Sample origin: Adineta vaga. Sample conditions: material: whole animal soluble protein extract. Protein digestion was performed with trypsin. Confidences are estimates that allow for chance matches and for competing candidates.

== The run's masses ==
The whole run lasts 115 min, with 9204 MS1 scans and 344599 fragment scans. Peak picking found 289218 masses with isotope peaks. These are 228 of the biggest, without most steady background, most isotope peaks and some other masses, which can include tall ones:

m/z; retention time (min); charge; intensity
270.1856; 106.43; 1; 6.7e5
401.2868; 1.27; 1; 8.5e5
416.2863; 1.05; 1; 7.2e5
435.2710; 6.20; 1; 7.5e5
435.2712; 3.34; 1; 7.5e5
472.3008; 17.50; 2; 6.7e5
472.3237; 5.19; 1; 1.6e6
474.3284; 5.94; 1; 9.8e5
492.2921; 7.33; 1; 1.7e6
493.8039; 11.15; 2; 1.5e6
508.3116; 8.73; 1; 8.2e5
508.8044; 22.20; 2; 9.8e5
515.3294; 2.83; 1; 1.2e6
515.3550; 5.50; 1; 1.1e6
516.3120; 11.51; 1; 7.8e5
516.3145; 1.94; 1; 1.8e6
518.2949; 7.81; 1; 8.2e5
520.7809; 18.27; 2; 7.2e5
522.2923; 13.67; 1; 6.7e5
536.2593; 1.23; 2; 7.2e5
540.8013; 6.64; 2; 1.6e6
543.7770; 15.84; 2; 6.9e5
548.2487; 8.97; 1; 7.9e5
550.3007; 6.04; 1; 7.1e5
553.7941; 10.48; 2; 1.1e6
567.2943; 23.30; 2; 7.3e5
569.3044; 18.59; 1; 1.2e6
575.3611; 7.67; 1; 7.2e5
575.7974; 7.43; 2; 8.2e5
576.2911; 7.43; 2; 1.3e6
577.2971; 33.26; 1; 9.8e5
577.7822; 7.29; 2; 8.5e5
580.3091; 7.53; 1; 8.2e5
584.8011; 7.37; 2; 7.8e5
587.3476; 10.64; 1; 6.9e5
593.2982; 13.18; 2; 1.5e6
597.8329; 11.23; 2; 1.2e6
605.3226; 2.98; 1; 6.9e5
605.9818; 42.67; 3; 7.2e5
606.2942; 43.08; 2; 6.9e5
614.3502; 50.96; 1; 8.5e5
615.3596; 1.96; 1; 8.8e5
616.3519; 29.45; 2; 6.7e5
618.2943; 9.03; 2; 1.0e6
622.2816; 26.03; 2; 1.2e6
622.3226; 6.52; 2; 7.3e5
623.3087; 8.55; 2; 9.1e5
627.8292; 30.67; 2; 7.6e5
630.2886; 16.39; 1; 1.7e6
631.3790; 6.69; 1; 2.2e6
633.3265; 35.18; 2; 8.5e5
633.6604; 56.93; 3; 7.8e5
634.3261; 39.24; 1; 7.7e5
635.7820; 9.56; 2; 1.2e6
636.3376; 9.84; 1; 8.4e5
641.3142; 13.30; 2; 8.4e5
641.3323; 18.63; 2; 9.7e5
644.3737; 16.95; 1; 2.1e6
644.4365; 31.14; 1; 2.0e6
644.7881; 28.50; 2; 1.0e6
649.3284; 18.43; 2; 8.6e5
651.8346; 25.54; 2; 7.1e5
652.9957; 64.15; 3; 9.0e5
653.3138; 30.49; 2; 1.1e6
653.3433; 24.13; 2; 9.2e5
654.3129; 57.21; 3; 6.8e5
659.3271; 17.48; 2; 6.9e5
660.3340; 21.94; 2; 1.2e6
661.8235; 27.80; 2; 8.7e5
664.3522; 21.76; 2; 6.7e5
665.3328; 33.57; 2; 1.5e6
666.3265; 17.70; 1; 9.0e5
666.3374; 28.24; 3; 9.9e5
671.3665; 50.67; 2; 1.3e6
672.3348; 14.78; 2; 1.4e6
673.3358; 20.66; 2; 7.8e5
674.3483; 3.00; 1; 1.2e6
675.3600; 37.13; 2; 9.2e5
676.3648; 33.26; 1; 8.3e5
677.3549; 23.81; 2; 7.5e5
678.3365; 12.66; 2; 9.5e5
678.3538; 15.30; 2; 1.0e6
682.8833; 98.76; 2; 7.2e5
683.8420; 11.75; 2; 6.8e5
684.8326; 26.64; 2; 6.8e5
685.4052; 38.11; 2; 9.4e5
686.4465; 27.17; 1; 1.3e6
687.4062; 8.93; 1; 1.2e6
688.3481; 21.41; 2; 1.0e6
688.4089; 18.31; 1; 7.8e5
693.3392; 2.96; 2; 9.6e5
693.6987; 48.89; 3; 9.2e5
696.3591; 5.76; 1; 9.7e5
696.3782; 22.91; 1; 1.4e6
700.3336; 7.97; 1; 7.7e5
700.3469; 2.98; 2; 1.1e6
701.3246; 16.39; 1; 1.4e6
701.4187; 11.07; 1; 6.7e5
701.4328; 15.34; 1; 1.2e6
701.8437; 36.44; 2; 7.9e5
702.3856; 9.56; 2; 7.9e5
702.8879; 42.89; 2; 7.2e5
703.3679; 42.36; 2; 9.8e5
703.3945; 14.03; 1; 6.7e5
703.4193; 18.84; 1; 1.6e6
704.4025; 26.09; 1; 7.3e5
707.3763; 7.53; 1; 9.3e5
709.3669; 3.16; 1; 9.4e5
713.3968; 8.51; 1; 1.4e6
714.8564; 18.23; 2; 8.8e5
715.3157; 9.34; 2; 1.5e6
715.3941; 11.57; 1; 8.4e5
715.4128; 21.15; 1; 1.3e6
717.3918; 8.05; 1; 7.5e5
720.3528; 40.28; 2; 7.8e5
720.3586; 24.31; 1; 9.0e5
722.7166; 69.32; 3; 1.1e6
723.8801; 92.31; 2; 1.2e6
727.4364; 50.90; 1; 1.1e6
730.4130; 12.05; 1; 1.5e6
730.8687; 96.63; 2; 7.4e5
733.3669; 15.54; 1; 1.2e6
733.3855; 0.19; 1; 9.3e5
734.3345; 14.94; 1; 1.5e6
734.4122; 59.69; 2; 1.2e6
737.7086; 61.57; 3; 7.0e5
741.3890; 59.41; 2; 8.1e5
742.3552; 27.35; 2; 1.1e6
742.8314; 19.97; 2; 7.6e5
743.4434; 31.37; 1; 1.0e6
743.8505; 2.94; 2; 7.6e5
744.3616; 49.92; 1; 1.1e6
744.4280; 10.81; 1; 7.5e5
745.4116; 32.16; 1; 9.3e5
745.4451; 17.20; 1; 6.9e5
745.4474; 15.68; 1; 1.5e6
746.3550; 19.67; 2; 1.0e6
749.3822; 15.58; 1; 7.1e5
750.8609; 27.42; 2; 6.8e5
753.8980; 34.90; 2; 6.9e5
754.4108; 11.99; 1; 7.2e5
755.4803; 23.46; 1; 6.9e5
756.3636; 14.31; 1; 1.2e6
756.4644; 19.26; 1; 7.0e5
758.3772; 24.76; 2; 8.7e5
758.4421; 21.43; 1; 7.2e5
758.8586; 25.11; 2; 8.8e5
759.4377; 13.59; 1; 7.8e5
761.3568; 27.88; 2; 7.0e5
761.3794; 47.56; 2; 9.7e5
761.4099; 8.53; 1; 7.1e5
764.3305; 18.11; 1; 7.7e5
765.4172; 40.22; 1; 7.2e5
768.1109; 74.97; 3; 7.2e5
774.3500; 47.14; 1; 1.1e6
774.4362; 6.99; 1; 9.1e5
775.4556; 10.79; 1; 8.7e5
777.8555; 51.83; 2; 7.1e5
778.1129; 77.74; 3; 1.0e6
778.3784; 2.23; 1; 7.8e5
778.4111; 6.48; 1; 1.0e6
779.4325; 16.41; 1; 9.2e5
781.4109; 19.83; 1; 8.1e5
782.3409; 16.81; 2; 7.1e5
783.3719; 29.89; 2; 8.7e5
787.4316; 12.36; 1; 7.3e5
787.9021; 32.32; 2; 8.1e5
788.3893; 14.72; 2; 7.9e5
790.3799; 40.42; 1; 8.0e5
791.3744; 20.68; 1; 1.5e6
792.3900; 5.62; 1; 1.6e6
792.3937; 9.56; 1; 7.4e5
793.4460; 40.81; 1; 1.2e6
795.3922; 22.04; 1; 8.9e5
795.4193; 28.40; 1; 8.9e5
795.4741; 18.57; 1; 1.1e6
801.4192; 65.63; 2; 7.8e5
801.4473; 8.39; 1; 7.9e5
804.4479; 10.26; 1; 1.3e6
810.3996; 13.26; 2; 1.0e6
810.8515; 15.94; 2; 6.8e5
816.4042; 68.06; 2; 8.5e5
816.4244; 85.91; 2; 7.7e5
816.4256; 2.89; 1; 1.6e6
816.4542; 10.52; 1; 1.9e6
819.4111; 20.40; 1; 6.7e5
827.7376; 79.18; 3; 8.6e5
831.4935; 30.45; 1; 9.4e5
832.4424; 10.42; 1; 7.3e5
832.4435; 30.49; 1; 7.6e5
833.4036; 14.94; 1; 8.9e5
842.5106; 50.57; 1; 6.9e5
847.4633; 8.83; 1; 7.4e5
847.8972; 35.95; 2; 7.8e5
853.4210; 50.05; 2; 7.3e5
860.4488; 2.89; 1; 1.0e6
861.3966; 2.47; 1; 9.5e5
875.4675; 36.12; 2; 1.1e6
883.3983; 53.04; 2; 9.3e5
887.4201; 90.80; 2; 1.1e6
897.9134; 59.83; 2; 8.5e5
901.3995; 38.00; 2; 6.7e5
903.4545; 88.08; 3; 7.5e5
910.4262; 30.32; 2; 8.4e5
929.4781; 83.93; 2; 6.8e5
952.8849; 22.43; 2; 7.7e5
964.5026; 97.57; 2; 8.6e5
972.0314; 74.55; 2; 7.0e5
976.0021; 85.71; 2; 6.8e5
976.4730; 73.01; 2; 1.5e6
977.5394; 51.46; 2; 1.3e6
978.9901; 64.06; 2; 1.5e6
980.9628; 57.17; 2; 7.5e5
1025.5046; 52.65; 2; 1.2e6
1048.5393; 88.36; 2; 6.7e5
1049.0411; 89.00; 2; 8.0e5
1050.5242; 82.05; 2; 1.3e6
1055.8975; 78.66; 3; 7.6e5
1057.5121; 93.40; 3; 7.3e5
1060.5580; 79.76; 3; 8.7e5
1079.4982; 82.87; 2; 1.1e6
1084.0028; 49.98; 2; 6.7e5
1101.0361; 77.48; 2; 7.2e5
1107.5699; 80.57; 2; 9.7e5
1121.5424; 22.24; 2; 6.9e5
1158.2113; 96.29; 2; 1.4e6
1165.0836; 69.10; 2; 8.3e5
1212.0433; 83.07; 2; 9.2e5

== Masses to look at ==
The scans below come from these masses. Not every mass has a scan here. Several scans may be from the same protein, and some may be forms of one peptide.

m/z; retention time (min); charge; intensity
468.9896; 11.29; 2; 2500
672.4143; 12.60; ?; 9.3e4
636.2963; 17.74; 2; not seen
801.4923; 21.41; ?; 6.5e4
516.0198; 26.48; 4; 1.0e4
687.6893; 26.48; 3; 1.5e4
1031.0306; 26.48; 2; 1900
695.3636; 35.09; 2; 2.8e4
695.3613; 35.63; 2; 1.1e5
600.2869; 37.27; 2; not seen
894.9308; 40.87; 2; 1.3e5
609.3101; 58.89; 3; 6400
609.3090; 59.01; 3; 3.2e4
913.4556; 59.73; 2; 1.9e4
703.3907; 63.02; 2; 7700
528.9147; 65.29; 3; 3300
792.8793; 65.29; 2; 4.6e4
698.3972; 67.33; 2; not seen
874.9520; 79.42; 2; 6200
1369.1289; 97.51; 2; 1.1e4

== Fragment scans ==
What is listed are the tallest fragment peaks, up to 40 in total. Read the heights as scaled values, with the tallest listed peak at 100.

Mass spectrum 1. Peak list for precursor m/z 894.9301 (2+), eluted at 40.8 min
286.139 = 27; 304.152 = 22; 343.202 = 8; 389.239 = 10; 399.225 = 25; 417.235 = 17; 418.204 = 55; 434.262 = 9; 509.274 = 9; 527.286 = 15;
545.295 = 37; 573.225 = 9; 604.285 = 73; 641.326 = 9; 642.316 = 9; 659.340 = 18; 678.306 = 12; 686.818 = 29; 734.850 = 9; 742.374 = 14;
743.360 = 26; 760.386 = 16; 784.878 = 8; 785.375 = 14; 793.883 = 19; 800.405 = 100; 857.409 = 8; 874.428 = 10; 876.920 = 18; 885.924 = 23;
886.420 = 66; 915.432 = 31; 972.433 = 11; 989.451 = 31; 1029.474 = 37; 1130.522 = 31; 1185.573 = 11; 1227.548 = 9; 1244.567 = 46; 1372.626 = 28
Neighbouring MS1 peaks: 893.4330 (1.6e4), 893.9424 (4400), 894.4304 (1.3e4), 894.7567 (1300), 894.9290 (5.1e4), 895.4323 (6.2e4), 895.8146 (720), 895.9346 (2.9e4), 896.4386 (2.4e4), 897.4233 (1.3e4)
ID: TTTIQNTNDPVWNER
ID confidence: confident, 99%
Annotation: 800.405 is y6 | 604.285 is y4 | 886.420 is precursor-NH3++ | 418.204 is y3 | 1244.567 is y10 | 1029.474 is y8 | 545.295 is b5 | 989.451 is b9 | 915.432 is y7 | 1130.522 is y9 | 686.818 is y11++ | 1372.626 is y11 | 286.139 is b3-H2O | 743.360 is y12++ | 399.225 is b4-H2O | 885.924 is precursor-H2O++ | 304.152 is b3 | 793.883 is y13++ | 659.340 is b6 | 417.235 is b4 | 760.386 is b7 | 527.286 is b5-H2O | 785.375 is y13-NH3++ | 742.374 is b7-H2O | 678.306 is y11-NH3++ | 972.433 is b9-NH3 | 1185.573 is b11 | 389.239 is a4 | 874.428 is b8 | 641.326 is b6-H2O | 734.850 is y12-NH3++ | 1227.548 is y10-NH3 | 642.316 is b6-NH3 | 784.878 is y13-H2O++ | 857.409 is b8-NH3

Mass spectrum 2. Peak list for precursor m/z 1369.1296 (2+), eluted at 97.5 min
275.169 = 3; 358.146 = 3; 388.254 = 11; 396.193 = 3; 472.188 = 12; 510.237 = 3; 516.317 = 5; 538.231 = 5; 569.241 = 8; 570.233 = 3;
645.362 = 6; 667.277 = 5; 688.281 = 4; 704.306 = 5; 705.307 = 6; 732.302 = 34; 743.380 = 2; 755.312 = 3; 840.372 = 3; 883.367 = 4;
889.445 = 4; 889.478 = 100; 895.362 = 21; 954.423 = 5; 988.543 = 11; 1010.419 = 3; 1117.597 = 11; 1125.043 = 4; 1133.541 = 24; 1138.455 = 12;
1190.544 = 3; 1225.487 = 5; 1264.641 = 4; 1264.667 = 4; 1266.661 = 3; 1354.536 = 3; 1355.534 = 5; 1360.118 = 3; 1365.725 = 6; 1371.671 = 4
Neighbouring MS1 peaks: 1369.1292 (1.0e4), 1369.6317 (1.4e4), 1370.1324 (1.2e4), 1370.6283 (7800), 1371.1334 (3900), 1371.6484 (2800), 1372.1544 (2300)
ID: C(+39.99)TLNPYYNESFTFEVPFEQIQK
ID confidence: leaning, 70%
Also possible: something unlisted [doubtful, 30%]
Annotation: 889.478 is y7 | 732.302 is b6 | 1133.541 is y18++ | 895.362 is b7 | 1138.455 is b9 | 472.188 is b4 | 988.543 is y8 | 1117.597 is y9 | 388.254 is y3 | 569.241 is b5 | 645.362 is y5 | 1365.725 is y11 | 1355.534 is b11-NH3 | 704.306 is a6 | 667.277 is int(PYYNE) | 516.317 is y4 | 538.231 is int(NPYY) | 1225.487 is b10 | 1264.667 is y10 | 1125.043 is y18-NH3++ | 1354.536 is b11-H2O | 358.146 is b3 | 1190.544 is y19++ | 275.169 is y2 | 1360.118 is precursor-H2O++ | 396.193 is int(FTF) | 743.380 is int(PFEQIQ)

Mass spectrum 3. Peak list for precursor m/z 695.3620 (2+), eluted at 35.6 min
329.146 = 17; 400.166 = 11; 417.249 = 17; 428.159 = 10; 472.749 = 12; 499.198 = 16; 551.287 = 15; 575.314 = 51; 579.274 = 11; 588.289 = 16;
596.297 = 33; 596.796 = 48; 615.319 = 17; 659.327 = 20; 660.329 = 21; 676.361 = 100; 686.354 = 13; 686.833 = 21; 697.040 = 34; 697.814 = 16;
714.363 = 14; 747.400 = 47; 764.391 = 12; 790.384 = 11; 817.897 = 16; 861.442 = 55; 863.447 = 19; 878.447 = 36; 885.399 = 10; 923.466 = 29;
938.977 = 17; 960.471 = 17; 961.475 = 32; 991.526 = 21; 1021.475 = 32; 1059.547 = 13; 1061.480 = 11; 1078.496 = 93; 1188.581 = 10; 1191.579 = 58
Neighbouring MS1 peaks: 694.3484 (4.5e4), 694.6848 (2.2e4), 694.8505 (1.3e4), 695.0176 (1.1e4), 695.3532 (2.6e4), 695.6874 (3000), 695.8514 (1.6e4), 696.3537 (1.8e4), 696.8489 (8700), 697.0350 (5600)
ID: VVLGC(+57.02)NATGTELR
ID confidence: confident, 99%
Annotation: 676.361 is y6 | 1078.496 is y10 | 1191.579 is y11 | 861.442 is y8 | 575.314 is y5 | 596.796 is y11++ isotope | 747.400 is y7 | 596.297 is y11++ | 1021.475 is y9 | 659.327 is y6-NH3 | 417.249 is y3 | 714.363 is b7 | 686.354 is precursor-H2O++ | 1061.480 is y10-NH3

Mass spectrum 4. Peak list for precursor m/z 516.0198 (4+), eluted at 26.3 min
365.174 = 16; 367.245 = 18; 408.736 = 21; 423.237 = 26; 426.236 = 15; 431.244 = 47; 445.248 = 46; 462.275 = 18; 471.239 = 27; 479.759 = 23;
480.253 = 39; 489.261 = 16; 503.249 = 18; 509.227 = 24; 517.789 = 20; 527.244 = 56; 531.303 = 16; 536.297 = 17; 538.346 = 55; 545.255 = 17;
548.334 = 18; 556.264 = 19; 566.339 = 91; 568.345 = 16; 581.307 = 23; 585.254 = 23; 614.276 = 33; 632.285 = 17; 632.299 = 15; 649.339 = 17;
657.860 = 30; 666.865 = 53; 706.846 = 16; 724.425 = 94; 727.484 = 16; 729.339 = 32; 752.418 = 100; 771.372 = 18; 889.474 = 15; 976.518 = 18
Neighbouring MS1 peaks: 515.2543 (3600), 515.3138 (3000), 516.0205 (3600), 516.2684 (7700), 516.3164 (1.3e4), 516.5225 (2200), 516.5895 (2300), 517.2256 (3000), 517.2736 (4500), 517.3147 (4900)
ID: RPIAQWHSLKDPEDGKPS
ID confidence: fairly confident, 90%
Annotation: 752.418 is b6 | 724.425 is a6 | 566.339 is b5 | 527.244 is int(PEDGK) | 538.346 is a5 | 666.865 is b11++ | 445.248 is b7++ | 480.253 is b8-NH3++ | 614.276 is y6-H2O | 729.339 is y7 | 657.860 is b11-H2O++ | 479.759 is b8-H2O++ | 976.518 is b8 | 548.334 is b5-H2O | 367.245 is b3 | 503.249 is y5 | 632.285 is y6 | 536.297 is b9-H2O++ | 365.174 is y7++ | 889.474 is b7

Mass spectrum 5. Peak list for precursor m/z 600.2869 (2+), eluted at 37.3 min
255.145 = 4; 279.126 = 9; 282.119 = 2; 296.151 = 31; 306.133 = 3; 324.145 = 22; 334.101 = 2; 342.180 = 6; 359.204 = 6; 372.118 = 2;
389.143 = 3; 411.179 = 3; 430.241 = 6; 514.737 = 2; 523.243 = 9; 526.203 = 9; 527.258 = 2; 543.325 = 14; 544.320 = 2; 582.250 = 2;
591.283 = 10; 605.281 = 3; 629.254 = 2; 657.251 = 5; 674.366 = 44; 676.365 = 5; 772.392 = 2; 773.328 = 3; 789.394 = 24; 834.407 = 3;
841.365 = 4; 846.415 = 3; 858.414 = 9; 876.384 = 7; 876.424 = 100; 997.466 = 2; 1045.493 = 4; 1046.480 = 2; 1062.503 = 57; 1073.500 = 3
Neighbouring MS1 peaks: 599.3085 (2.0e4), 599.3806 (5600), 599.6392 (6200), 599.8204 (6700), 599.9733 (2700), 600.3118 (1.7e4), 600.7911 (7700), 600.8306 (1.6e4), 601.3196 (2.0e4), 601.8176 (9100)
ID: HWSDMLASPR
ID confidence: confident, 99%
Annotation: 876.424 is y8 | 1062.503 is y9 | 674.366 is y6 | 296.151 is a2 | 789.394 is y7 | 324.145 is b2 | 543.325 is y5 | 591.283 is precursor-H2O++ | 526.203 is b4 | 523.243 is y9-NH3++ | 858.414 is y8-H2O | 359.204 is y3 | 430.241 is y4 | 342.180 is y3-NH3 | 657.251 is b5 | 841.365 is b7 | 255.145 is y2-NH3 | 411.179 is b3 | 389.143 is int(WSD) | 306.133 is b2-H2O | 629.254 is a5

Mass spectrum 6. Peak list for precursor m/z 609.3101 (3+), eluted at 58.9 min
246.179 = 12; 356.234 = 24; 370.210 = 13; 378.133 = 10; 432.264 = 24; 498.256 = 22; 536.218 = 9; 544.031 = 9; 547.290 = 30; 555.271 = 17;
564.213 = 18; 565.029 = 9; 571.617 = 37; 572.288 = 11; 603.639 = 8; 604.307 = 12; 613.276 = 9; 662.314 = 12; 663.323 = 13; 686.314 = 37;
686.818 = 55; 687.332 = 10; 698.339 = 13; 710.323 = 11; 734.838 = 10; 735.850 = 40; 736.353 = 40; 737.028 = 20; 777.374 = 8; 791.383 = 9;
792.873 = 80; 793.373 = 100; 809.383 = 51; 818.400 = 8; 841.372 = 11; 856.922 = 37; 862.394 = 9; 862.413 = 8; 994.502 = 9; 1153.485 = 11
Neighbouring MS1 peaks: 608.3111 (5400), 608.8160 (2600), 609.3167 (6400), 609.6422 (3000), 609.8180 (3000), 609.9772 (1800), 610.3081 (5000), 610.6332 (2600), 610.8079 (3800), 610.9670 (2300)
ID: LKNVFDDGKFDDWVK
ID confidence: confident, 99%
Annotation: 793.373 is y13++ isotope | 792.873 is y13++ | 686.818 is y11++ isotope | 809.383 is y6 | 736.353 is y12++ isotope | 735.850 is y12++ | 571.617 is y14+++ | 856.922 is y14++ | 686.314 is y11++ | 547.290 is y4 | 356.234 is b3 | 432.264 is y3 | 564.213 is int(FDDW) | 555.271 is y9++ | 246.179 is y2 | 662.314 is y5 | 378.133 is int(FDD) | 791.383 is y6-H2O | 994.502 is y8 | 603.639 is precursor-NH3+++

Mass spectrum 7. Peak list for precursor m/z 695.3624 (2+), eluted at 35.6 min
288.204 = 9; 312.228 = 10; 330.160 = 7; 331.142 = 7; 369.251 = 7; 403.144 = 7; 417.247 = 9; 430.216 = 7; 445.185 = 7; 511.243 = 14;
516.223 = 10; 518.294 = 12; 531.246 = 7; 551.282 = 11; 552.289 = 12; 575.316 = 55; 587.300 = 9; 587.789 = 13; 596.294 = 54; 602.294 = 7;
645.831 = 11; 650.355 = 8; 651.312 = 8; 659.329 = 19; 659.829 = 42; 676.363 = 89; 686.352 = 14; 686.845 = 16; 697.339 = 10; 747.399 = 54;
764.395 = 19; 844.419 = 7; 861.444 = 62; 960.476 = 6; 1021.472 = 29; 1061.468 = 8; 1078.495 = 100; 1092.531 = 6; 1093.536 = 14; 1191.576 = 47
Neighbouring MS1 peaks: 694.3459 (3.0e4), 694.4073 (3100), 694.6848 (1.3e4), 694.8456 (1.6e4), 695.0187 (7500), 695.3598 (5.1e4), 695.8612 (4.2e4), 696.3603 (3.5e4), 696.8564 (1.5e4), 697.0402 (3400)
The same precursor as scan 3 and at about the same time. The peaks in common include that scan's y5, y6, y7, y8, y9, y10, y11 and y11++.
ID: VVLGC(+57.02)NATGTELR
ID confidence: confident, 99%
Annotation: 1078.495 is y10 | 676.363 is y6 | 861.444 is y8 | 575.316 is y5 | 596.294 is y11++ | 747.399 is y7 | 1191.576 is y11 | 1021.472 is y9 | 659.329 is y6-NH3 | 686.845 is precursor-NH3++ | 511.243 is y9++ | 686.352 is precursor-H2O++ | 587.789 is y11-NH3++ | 518.294 is y4 | 645.831 is y12++ | 697.339 is b7-NH3 | 312.228 is b3 | 417.247 is y3 | 288.204 is y2 | 1061.468 is y10-NH3 | 844.419 is y8-NH3 | 445.185 is int(LGC(+57.02)N) | 331.142 is int(LGC(+57.02)) | 369.251 is b4

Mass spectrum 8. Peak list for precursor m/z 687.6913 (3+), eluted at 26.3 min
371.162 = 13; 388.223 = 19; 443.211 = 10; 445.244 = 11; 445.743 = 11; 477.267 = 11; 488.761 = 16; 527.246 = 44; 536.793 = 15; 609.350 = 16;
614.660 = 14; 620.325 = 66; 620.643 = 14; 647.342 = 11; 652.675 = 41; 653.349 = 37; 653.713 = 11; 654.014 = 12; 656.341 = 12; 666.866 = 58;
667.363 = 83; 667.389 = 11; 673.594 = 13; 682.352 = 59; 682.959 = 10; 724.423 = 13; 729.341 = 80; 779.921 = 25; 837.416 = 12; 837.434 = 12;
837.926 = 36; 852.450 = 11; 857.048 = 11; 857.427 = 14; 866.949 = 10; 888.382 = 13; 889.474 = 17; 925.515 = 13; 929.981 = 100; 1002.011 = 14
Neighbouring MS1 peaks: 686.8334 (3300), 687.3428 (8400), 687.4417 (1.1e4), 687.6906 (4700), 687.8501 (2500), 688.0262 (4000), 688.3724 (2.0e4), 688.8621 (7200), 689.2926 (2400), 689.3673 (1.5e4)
Same neutral mass as scan 4, in a different charge state and at about the same time. The peaks in common include scan 4's b7, b7++, b11++ and y7.
ID: RPIAQWHSLKDPEDGKPS
ID confidence: fairly confident, 90%
Annotation: 929.981 is b16++ | 667.363 is b11++ isotope | 729.341 is y7 | 666.866 is b11++ | 527.246 is int(PEDGK) | 779.921 is b13++ | 388.223 is y4 | 889.474 is b7 | 609.350 is b10++ | 488.761 is b8++ | 536.793 is b9-NH3++ | 857.427 is b15-NH3++ | 837.416 is b14++ | 445.743 is b7++ isotope | 445.244 is b7++

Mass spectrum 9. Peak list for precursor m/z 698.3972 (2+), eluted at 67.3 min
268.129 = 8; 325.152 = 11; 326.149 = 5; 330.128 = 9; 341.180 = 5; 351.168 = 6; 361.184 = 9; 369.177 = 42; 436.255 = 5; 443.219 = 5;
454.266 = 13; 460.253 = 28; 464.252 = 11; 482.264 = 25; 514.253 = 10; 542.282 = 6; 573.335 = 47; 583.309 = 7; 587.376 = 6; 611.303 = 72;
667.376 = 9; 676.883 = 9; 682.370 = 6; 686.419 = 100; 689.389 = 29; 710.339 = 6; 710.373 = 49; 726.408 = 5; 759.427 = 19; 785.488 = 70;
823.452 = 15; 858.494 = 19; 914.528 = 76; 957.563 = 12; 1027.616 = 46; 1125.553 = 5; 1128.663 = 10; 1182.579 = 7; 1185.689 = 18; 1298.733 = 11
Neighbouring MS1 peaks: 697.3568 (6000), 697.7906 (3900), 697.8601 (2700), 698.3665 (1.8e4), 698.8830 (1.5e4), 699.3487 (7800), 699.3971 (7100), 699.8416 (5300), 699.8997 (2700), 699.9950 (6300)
ID: (+42.01)-PAGTLEVIIVEGR
ID confidence: confident, 99%
Annotation: 686.419 is y6 | 914.528 is y8 | 611.303 is b6 | 785.488 is y7 | 710.373 is b7 | 573.335 is y5 | 1027.616 is y9 | 369.177 is b4 | 689.389 is precursor-H2O++ | 460.253 is y4 | 482.264 is b5 | 1185.689 is y11 | 823.452 is b8 | 454.266 is a5 | 464.252 is b5-H2O | 1128.663 is y10 | 361.184 is y3 | 268.129 is b3 | 583.309 is a6 | 351.168 is b4-H2O | 341.180 is a4

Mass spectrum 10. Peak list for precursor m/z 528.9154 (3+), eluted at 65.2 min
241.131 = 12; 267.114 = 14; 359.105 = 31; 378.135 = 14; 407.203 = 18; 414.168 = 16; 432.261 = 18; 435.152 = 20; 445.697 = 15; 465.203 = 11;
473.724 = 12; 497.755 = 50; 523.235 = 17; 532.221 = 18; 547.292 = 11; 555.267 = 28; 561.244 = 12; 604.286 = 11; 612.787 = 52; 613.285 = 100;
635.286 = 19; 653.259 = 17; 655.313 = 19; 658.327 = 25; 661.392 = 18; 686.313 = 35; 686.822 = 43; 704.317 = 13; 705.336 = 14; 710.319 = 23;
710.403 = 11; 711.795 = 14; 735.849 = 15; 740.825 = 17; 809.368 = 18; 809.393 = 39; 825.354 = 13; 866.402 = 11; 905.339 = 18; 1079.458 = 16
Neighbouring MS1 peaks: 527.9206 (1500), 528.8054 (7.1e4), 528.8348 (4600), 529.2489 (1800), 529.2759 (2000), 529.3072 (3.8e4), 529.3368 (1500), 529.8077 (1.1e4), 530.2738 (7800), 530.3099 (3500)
Relative to scan 6, the neutral mass is about 241.18 Da lighter. Shared peaks include that scan's y3, y4, y6, y9++, y11++ and y12++.
ID: NVFDDGKFDDWVK
ID confidence: confident, 99%
Annotation: 612.787 is y10++ | 497.755 is y8++ | 809.393 is y6 | 686.313 is y11++ | 555.267 is y9++ | 435.152 is int(FDDG) | 432.261 is y3 | 523.235 is precursor-NH3+++ | 735.849 is y12++ | 547.292 is y4

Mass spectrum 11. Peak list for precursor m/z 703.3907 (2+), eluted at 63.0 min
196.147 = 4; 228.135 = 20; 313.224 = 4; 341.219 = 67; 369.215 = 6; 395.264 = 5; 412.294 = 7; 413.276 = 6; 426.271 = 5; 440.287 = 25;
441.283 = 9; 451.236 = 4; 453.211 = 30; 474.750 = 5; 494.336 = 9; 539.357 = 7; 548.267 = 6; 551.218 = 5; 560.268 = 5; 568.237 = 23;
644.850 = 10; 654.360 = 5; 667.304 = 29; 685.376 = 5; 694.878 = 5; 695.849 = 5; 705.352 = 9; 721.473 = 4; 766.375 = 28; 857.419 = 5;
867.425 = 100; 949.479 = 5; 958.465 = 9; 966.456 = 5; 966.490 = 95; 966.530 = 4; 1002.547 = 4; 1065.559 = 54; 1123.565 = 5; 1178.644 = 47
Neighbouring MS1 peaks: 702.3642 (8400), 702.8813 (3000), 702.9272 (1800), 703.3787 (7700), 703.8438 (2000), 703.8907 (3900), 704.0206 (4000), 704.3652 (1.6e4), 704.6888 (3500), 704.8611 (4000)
ID: VQLVVTVVDYDR
ID confidence: confident, 99%
Annotation: 867.425 is y7 | 966.490 is y8 | 341.219 is b3 | 1065.559 is y9 | 1178.644 is y10 | 453.211 is y3 | 667.304 is y5 | 766.375 is y6 | 440.287 is b4 | 568.237 is y4 | 228.135 is b2 | 644.850 is y11-H2O++ | 412.294 is a4 | 539.357 is b5 | 413.276 is int(LVVT) | 694.878 is precursor-NH3++ | 313.224 is a3

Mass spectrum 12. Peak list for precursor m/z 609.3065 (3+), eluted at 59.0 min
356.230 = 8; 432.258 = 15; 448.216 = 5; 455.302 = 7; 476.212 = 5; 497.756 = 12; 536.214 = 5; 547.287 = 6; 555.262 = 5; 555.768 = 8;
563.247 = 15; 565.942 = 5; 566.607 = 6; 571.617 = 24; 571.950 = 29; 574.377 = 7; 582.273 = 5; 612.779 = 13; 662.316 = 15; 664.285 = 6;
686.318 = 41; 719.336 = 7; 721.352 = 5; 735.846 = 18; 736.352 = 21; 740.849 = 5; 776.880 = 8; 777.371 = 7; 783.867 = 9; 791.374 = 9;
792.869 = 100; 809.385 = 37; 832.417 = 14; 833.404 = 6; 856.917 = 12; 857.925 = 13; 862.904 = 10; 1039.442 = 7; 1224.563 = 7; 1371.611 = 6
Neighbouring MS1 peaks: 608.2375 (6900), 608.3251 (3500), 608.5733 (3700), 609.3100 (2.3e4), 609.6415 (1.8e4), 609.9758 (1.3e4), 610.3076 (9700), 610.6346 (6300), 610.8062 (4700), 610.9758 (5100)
The same precursor as scan 6 and at about the same time. The peaks in common include scan 6's y5, y6, y9++, y11++, y12++, y13++, y14++ and y14+++.
ID: LKNVFDDGKFDDWVK
ID confidence: confident, 99%
Annotation: 792.869 is y13++ | 686.318 is y11++ | 809.385 is y6 | 571.950 is y14+++ isotope | 571.617 is y14+++ | 736.352 is y12++ isotope | 735.846 is y12++ | 662.316 is y5 | 432.258 is y3 | 832.417 is b7 | 612.779 is y10++ | 497.756 is y8++ | 856.917 is y14++ | 783.867 is y13-H2O++ | 791.374 is y6-H2O | 356.230 is b3 | 455.302 is b4 | 1224.563 is y10 | 547.287 is y4 | 1371.611 is y11 | 555.262 is y9++ | 476.212 is int(NVFD) | 448.216 is int(DGKF)

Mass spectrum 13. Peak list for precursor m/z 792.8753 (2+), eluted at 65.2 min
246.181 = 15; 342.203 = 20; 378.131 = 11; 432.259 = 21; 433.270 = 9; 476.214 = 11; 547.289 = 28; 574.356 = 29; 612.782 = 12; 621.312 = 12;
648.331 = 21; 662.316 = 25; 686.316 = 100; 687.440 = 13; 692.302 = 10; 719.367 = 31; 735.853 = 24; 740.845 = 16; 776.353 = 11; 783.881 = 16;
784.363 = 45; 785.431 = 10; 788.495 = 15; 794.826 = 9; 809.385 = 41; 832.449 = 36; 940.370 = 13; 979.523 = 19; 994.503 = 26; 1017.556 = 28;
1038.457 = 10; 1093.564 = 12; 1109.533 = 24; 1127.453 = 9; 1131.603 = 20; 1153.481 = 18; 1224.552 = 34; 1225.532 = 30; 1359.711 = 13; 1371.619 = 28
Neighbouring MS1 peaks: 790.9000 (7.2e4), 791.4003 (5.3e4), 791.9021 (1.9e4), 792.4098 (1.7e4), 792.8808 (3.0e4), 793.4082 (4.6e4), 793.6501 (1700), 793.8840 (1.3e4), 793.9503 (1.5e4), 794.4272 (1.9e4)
The same neutral mass as scan 10, in a different charge state and at about the same time. Shared peaks include that scan's y3, y4, y6, y10++, y11++ and y12++.
ID: NVFDDGKFDDWVK
ID confidence: confident, 99%
Annotation: 686.316 is y11++ | 784.363 is precursor-NH3++ | 809.385 is y6 | 1224.552 is y10 | 547.289 is y4 | 1371.619 is y11 | 994.503 is y8 | 662.316 is y5 | 735.853 is y12++ | 1109.533 is y9 | 432.259 is y3 | 1153.481 is b10 | 246.181 is y2 | 612.782 is y10++ | 776.353 is b7 | 476.214 is b4 | 378.131 is int(FDD) | 1038.457 is b9

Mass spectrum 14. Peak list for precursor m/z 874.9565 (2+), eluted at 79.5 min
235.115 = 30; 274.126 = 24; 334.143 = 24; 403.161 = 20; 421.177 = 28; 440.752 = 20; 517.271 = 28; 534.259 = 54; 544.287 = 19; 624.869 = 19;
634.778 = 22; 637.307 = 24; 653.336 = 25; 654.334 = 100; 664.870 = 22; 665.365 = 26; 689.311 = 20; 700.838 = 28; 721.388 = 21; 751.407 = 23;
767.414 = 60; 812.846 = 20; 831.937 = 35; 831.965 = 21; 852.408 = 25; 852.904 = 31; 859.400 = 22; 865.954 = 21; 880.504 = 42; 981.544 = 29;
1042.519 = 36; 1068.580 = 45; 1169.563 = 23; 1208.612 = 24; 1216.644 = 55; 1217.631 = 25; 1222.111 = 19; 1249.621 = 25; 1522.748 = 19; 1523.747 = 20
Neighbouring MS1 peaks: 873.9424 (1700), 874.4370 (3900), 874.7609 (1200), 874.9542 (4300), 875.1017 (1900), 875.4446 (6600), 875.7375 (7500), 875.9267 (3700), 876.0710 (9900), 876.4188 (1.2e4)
ID: SFGEIFSTLLHNANAK
ID confidence: confident, 99%
Annotation: 654.334 is y6 | 767.414 is y7 | 534.259 is b5 | 1068.580 is y10 | 880.504 is y8 | 981.544 is y9 | 421.177 is b4 | 517.271 is y5 | 700.838 is b13-NH3++ | 637.307 is y6-NH3 | 664.870 is y12++ | 865.954 is precursor-H2O++ | 403.161 is b4-H2O | 440.752 is y8++

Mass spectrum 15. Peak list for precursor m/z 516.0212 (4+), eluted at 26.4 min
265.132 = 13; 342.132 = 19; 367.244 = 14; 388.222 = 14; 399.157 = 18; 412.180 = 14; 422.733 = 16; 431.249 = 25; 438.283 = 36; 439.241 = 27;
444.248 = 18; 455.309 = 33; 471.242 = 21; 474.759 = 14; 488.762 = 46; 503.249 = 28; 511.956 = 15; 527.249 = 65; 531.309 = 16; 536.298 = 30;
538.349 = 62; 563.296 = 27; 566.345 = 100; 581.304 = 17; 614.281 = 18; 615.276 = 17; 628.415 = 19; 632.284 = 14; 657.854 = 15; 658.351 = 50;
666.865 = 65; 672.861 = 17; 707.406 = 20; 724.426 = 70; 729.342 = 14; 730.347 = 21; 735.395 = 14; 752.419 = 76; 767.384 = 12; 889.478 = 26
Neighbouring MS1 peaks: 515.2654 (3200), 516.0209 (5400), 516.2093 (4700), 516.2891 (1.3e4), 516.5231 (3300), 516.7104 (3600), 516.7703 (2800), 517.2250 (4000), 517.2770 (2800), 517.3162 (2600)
The same neutral mass as scan 8, at another charge and at about the same time. The peaks in common include scan 8's b7, b8++, b11++, y4 and y7.
ID: RPIAQWHSLKDPEDGKPS
ID confidence: confident, 99%
Annotation: 566.345 is b5 | 752.419 is b6 | 724.426 is a6 | 666.865 is b11++ | 527.249 is int(PEDGK) | 538.349 is a5 | 658.351 is b11-NH3++ | 488.762 is b8++ | 438.283 is b4 | 536.298 is b9-H2O++ | 503.249 is y5 | 889.478 is b7 | 342.132 is int(DPE) | 614.281 is y6-H2O | 444.248 is int(SLKD) | 657.854 is b11-H2O++ | 729.342 is y7 | 367.244 is b3 | 388.222 is y4 | 632.284 is y6 | 735.395 is b6-NH3

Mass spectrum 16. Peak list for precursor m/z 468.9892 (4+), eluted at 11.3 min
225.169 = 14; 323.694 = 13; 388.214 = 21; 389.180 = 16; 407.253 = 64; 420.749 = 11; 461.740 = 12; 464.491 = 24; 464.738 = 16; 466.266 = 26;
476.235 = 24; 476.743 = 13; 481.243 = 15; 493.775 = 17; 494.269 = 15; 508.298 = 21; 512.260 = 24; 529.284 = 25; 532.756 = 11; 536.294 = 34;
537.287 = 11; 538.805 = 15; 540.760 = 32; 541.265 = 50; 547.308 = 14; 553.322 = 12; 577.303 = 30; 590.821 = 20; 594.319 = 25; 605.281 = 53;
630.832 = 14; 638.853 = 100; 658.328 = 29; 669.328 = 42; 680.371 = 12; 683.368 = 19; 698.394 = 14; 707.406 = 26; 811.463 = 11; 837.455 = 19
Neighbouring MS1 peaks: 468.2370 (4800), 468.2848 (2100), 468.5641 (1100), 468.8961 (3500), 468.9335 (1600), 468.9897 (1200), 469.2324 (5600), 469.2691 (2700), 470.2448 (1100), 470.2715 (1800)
ID: no reliable match

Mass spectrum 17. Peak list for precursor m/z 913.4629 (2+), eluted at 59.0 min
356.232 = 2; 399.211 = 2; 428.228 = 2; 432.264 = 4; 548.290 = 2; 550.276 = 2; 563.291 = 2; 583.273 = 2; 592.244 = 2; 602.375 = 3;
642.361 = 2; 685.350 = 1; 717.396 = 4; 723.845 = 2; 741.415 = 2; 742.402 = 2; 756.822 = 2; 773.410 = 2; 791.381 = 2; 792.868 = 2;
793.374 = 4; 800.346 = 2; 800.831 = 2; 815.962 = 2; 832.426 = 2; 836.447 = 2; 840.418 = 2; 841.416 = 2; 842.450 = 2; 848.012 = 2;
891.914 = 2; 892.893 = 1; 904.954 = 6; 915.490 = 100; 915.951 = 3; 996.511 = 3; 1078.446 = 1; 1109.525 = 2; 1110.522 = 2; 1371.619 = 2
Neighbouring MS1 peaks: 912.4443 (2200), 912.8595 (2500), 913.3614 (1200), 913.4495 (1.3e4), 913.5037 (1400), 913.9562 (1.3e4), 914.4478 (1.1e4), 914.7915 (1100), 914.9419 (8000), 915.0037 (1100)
The same neutral mass as scan 6, in a different charge state and at about the same time. The peaks in common include that scan's b3, y3 and y13++.
ID: LKNVFDDGKFDDWVK
ID confidence: confident, 99%
Annotation: 904.954 is precursor-NH3++ | 717.396 is b6 | 793.374 is y13++ isotope | 432.264 is y3 | 602.375 is b5 | 791.381 is y6-H2O | 792.868 is y13++ | 832.426 is b7 | 356.232 is b3 | 1110.522 is y9 isotope | 1109.525 is y9 | 840.418 is b14++ | 1371.619 is y11

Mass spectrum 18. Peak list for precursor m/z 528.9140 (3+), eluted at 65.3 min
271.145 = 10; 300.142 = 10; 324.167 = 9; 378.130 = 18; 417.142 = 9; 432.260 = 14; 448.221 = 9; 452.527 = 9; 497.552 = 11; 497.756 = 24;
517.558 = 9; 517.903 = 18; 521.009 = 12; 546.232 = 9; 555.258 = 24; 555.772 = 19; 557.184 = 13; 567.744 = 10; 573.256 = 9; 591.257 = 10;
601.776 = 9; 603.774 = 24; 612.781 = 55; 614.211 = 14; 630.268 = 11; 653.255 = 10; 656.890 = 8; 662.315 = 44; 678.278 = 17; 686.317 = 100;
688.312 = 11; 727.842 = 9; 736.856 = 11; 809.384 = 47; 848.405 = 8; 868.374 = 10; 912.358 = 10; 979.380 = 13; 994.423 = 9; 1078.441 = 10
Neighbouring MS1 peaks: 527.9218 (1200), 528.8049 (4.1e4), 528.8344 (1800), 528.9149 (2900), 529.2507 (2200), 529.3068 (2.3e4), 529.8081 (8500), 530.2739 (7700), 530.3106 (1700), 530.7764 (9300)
The same precursor as scan 10 and at about the same time. The peaks in common include that scan's y3, y6, y8++, y9++, y10++ and y11++.
ID: NVFDDGKFDDWVK
ID confidence: confident, 99%
Annotation: 686.317 is y11++ | 612.781 is y10++ | 809.384 is y6 | 662.315 is y5 | 555.258 is y9++ | 497.756 is y8++ | 603.774 is y10-H2O++ | 378.130 is int(FDD) | 432.260 is y3 | 417.142 is int(DDW) | 448.221 is int(DGKF)

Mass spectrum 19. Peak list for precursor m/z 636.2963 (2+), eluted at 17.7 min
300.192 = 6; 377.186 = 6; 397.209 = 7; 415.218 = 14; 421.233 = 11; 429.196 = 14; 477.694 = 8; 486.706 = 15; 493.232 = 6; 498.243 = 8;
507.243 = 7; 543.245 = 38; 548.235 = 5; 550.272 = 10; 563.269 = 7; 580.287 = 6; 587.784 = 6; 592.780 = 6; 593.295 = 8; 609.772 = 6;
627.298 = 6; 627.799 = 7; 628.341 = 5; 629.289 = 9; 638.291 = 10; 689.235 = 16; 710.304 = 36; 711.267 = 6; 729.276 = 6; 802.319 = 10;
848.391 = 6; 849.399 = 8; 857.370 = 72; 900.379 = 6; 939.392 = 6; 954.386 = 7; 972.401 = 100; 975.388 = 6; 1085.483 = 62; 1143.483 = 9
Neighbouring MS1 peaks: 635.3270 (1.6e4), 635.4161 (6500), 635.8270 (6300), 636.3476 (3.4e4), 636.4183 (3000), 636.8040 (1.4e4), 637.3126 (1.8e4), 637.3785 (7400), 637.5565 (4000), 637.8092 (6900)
ID: SVIDFC(+57.02)EHHK
ID confidence: confident, 99%
Annotation: 972.401 is y7 | 857.370 is y6 | 1085.483 is y8 | 543.245 is y8++ | 710.304 is y5 | 486.706 is y7++ | 415.218 is b4 | 421.233 is y3 | 550.272 is y4 | 477.694 is y7-H2O++ | 627.799 is precursor-H2O++ isotope | 397.209 is b4-H2O | 954.386 is y7-H2O | 300.192 is b3 | 627.298 is precursor-H2O++ | 592.780 is y9++

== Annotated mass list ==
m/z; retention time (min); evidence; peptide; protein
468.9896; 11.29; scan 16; not assigned; -
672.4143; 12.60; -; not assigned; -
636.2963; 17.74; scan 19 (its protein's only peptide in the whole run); SVIDFC(+57.02)EHHK; Uncharacterized protein (A0A815V4A6) (rests on one peptide)
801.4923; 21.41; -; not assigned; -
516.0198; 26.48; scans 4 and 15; RPIAQWHSLKDPEDGKPS; C2 domain-containing protein (A0A813MHC3)
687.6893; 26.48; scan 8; RPIAQWHSLKDPEDGKPS; C2 domain-containing protein (A0A813MHC3)
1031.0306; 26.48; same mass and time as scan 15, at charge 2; RPIAQWHSLKDPEDGKPS; C2 domain-containing protein (A0A813MHC3)
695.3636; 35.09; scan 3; VVLGC(+57.02)NATGTELR; C2 domain-containing protein (A0A813MHC3)
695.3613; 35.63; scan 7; VVLGC(+57.02)NATGTELR; C2 domain-containing protein (A0A813MHC3)
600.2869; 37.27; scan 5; HWSDMLASPR; C2 domain-containing protein (A0A813MHC3)
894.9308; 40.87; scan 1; TTTIQNTNDPVWNER; a variant or close relative of C2 domain-containing protein (A0A815ZTC4)
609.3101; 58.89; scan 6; LKNVFDDGKFDDWVK; C2 domain-containing protein (A0A815ZTC4)
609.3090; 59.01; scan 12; LKNVFDDGKFDDWVK; C2 domain-containing protein (A0A815ZTC4)
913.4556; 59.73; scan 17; LKNVFDDGKFDDWVK; C2 domain-containing protein (A0A815ZTC4)
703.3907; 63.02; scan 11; VQLVVTVVDYDR; C2 domain-containing protein (A0A813MHC3)
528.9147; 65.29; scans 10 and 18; NVFDDGKFDDWVK; C2 domain-containing protein (A0A815ZTC4)
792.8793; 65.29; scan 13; NVFDDGKFDDWVK; C2 domain-containing protein (A0A815ZTC4)
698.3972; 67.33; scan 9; (+42.01)-PAGTLEVIIVEGR; C2 domain-containing protein (A0A815ZTC4)
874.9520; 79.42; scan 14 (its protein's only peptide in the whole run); SFGEIFSTLLHNANAK; Structural maintenance of chromosomes protein (A0A813S712) (rests on one peptide)
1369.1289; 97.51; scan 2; C(+39.99)TLNPYYNESFTFEVPFEQIQK (uncertain); C2 domain-containing protein (A0A813MHC3), if the peptide is right

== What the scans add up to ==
- Scans 1, 6, 9, 10, 12, 13, 17 and 18: 4 peptides of C2 domain-containing protein (EDS130_LOCUS20422, A0A815ZTC4, Adineta ricciae) or of its close relatives.
- Scans 3, 4, 5, 7, 8, 11 and 15: 4 peptides of C2 domain-containing protein (EDS130_LOCUS501, A0A813MHC3, Adineta ricciae). These scans cover residues 422-433 and 443-483 of its 483 residues. Scan 2 may belong here too.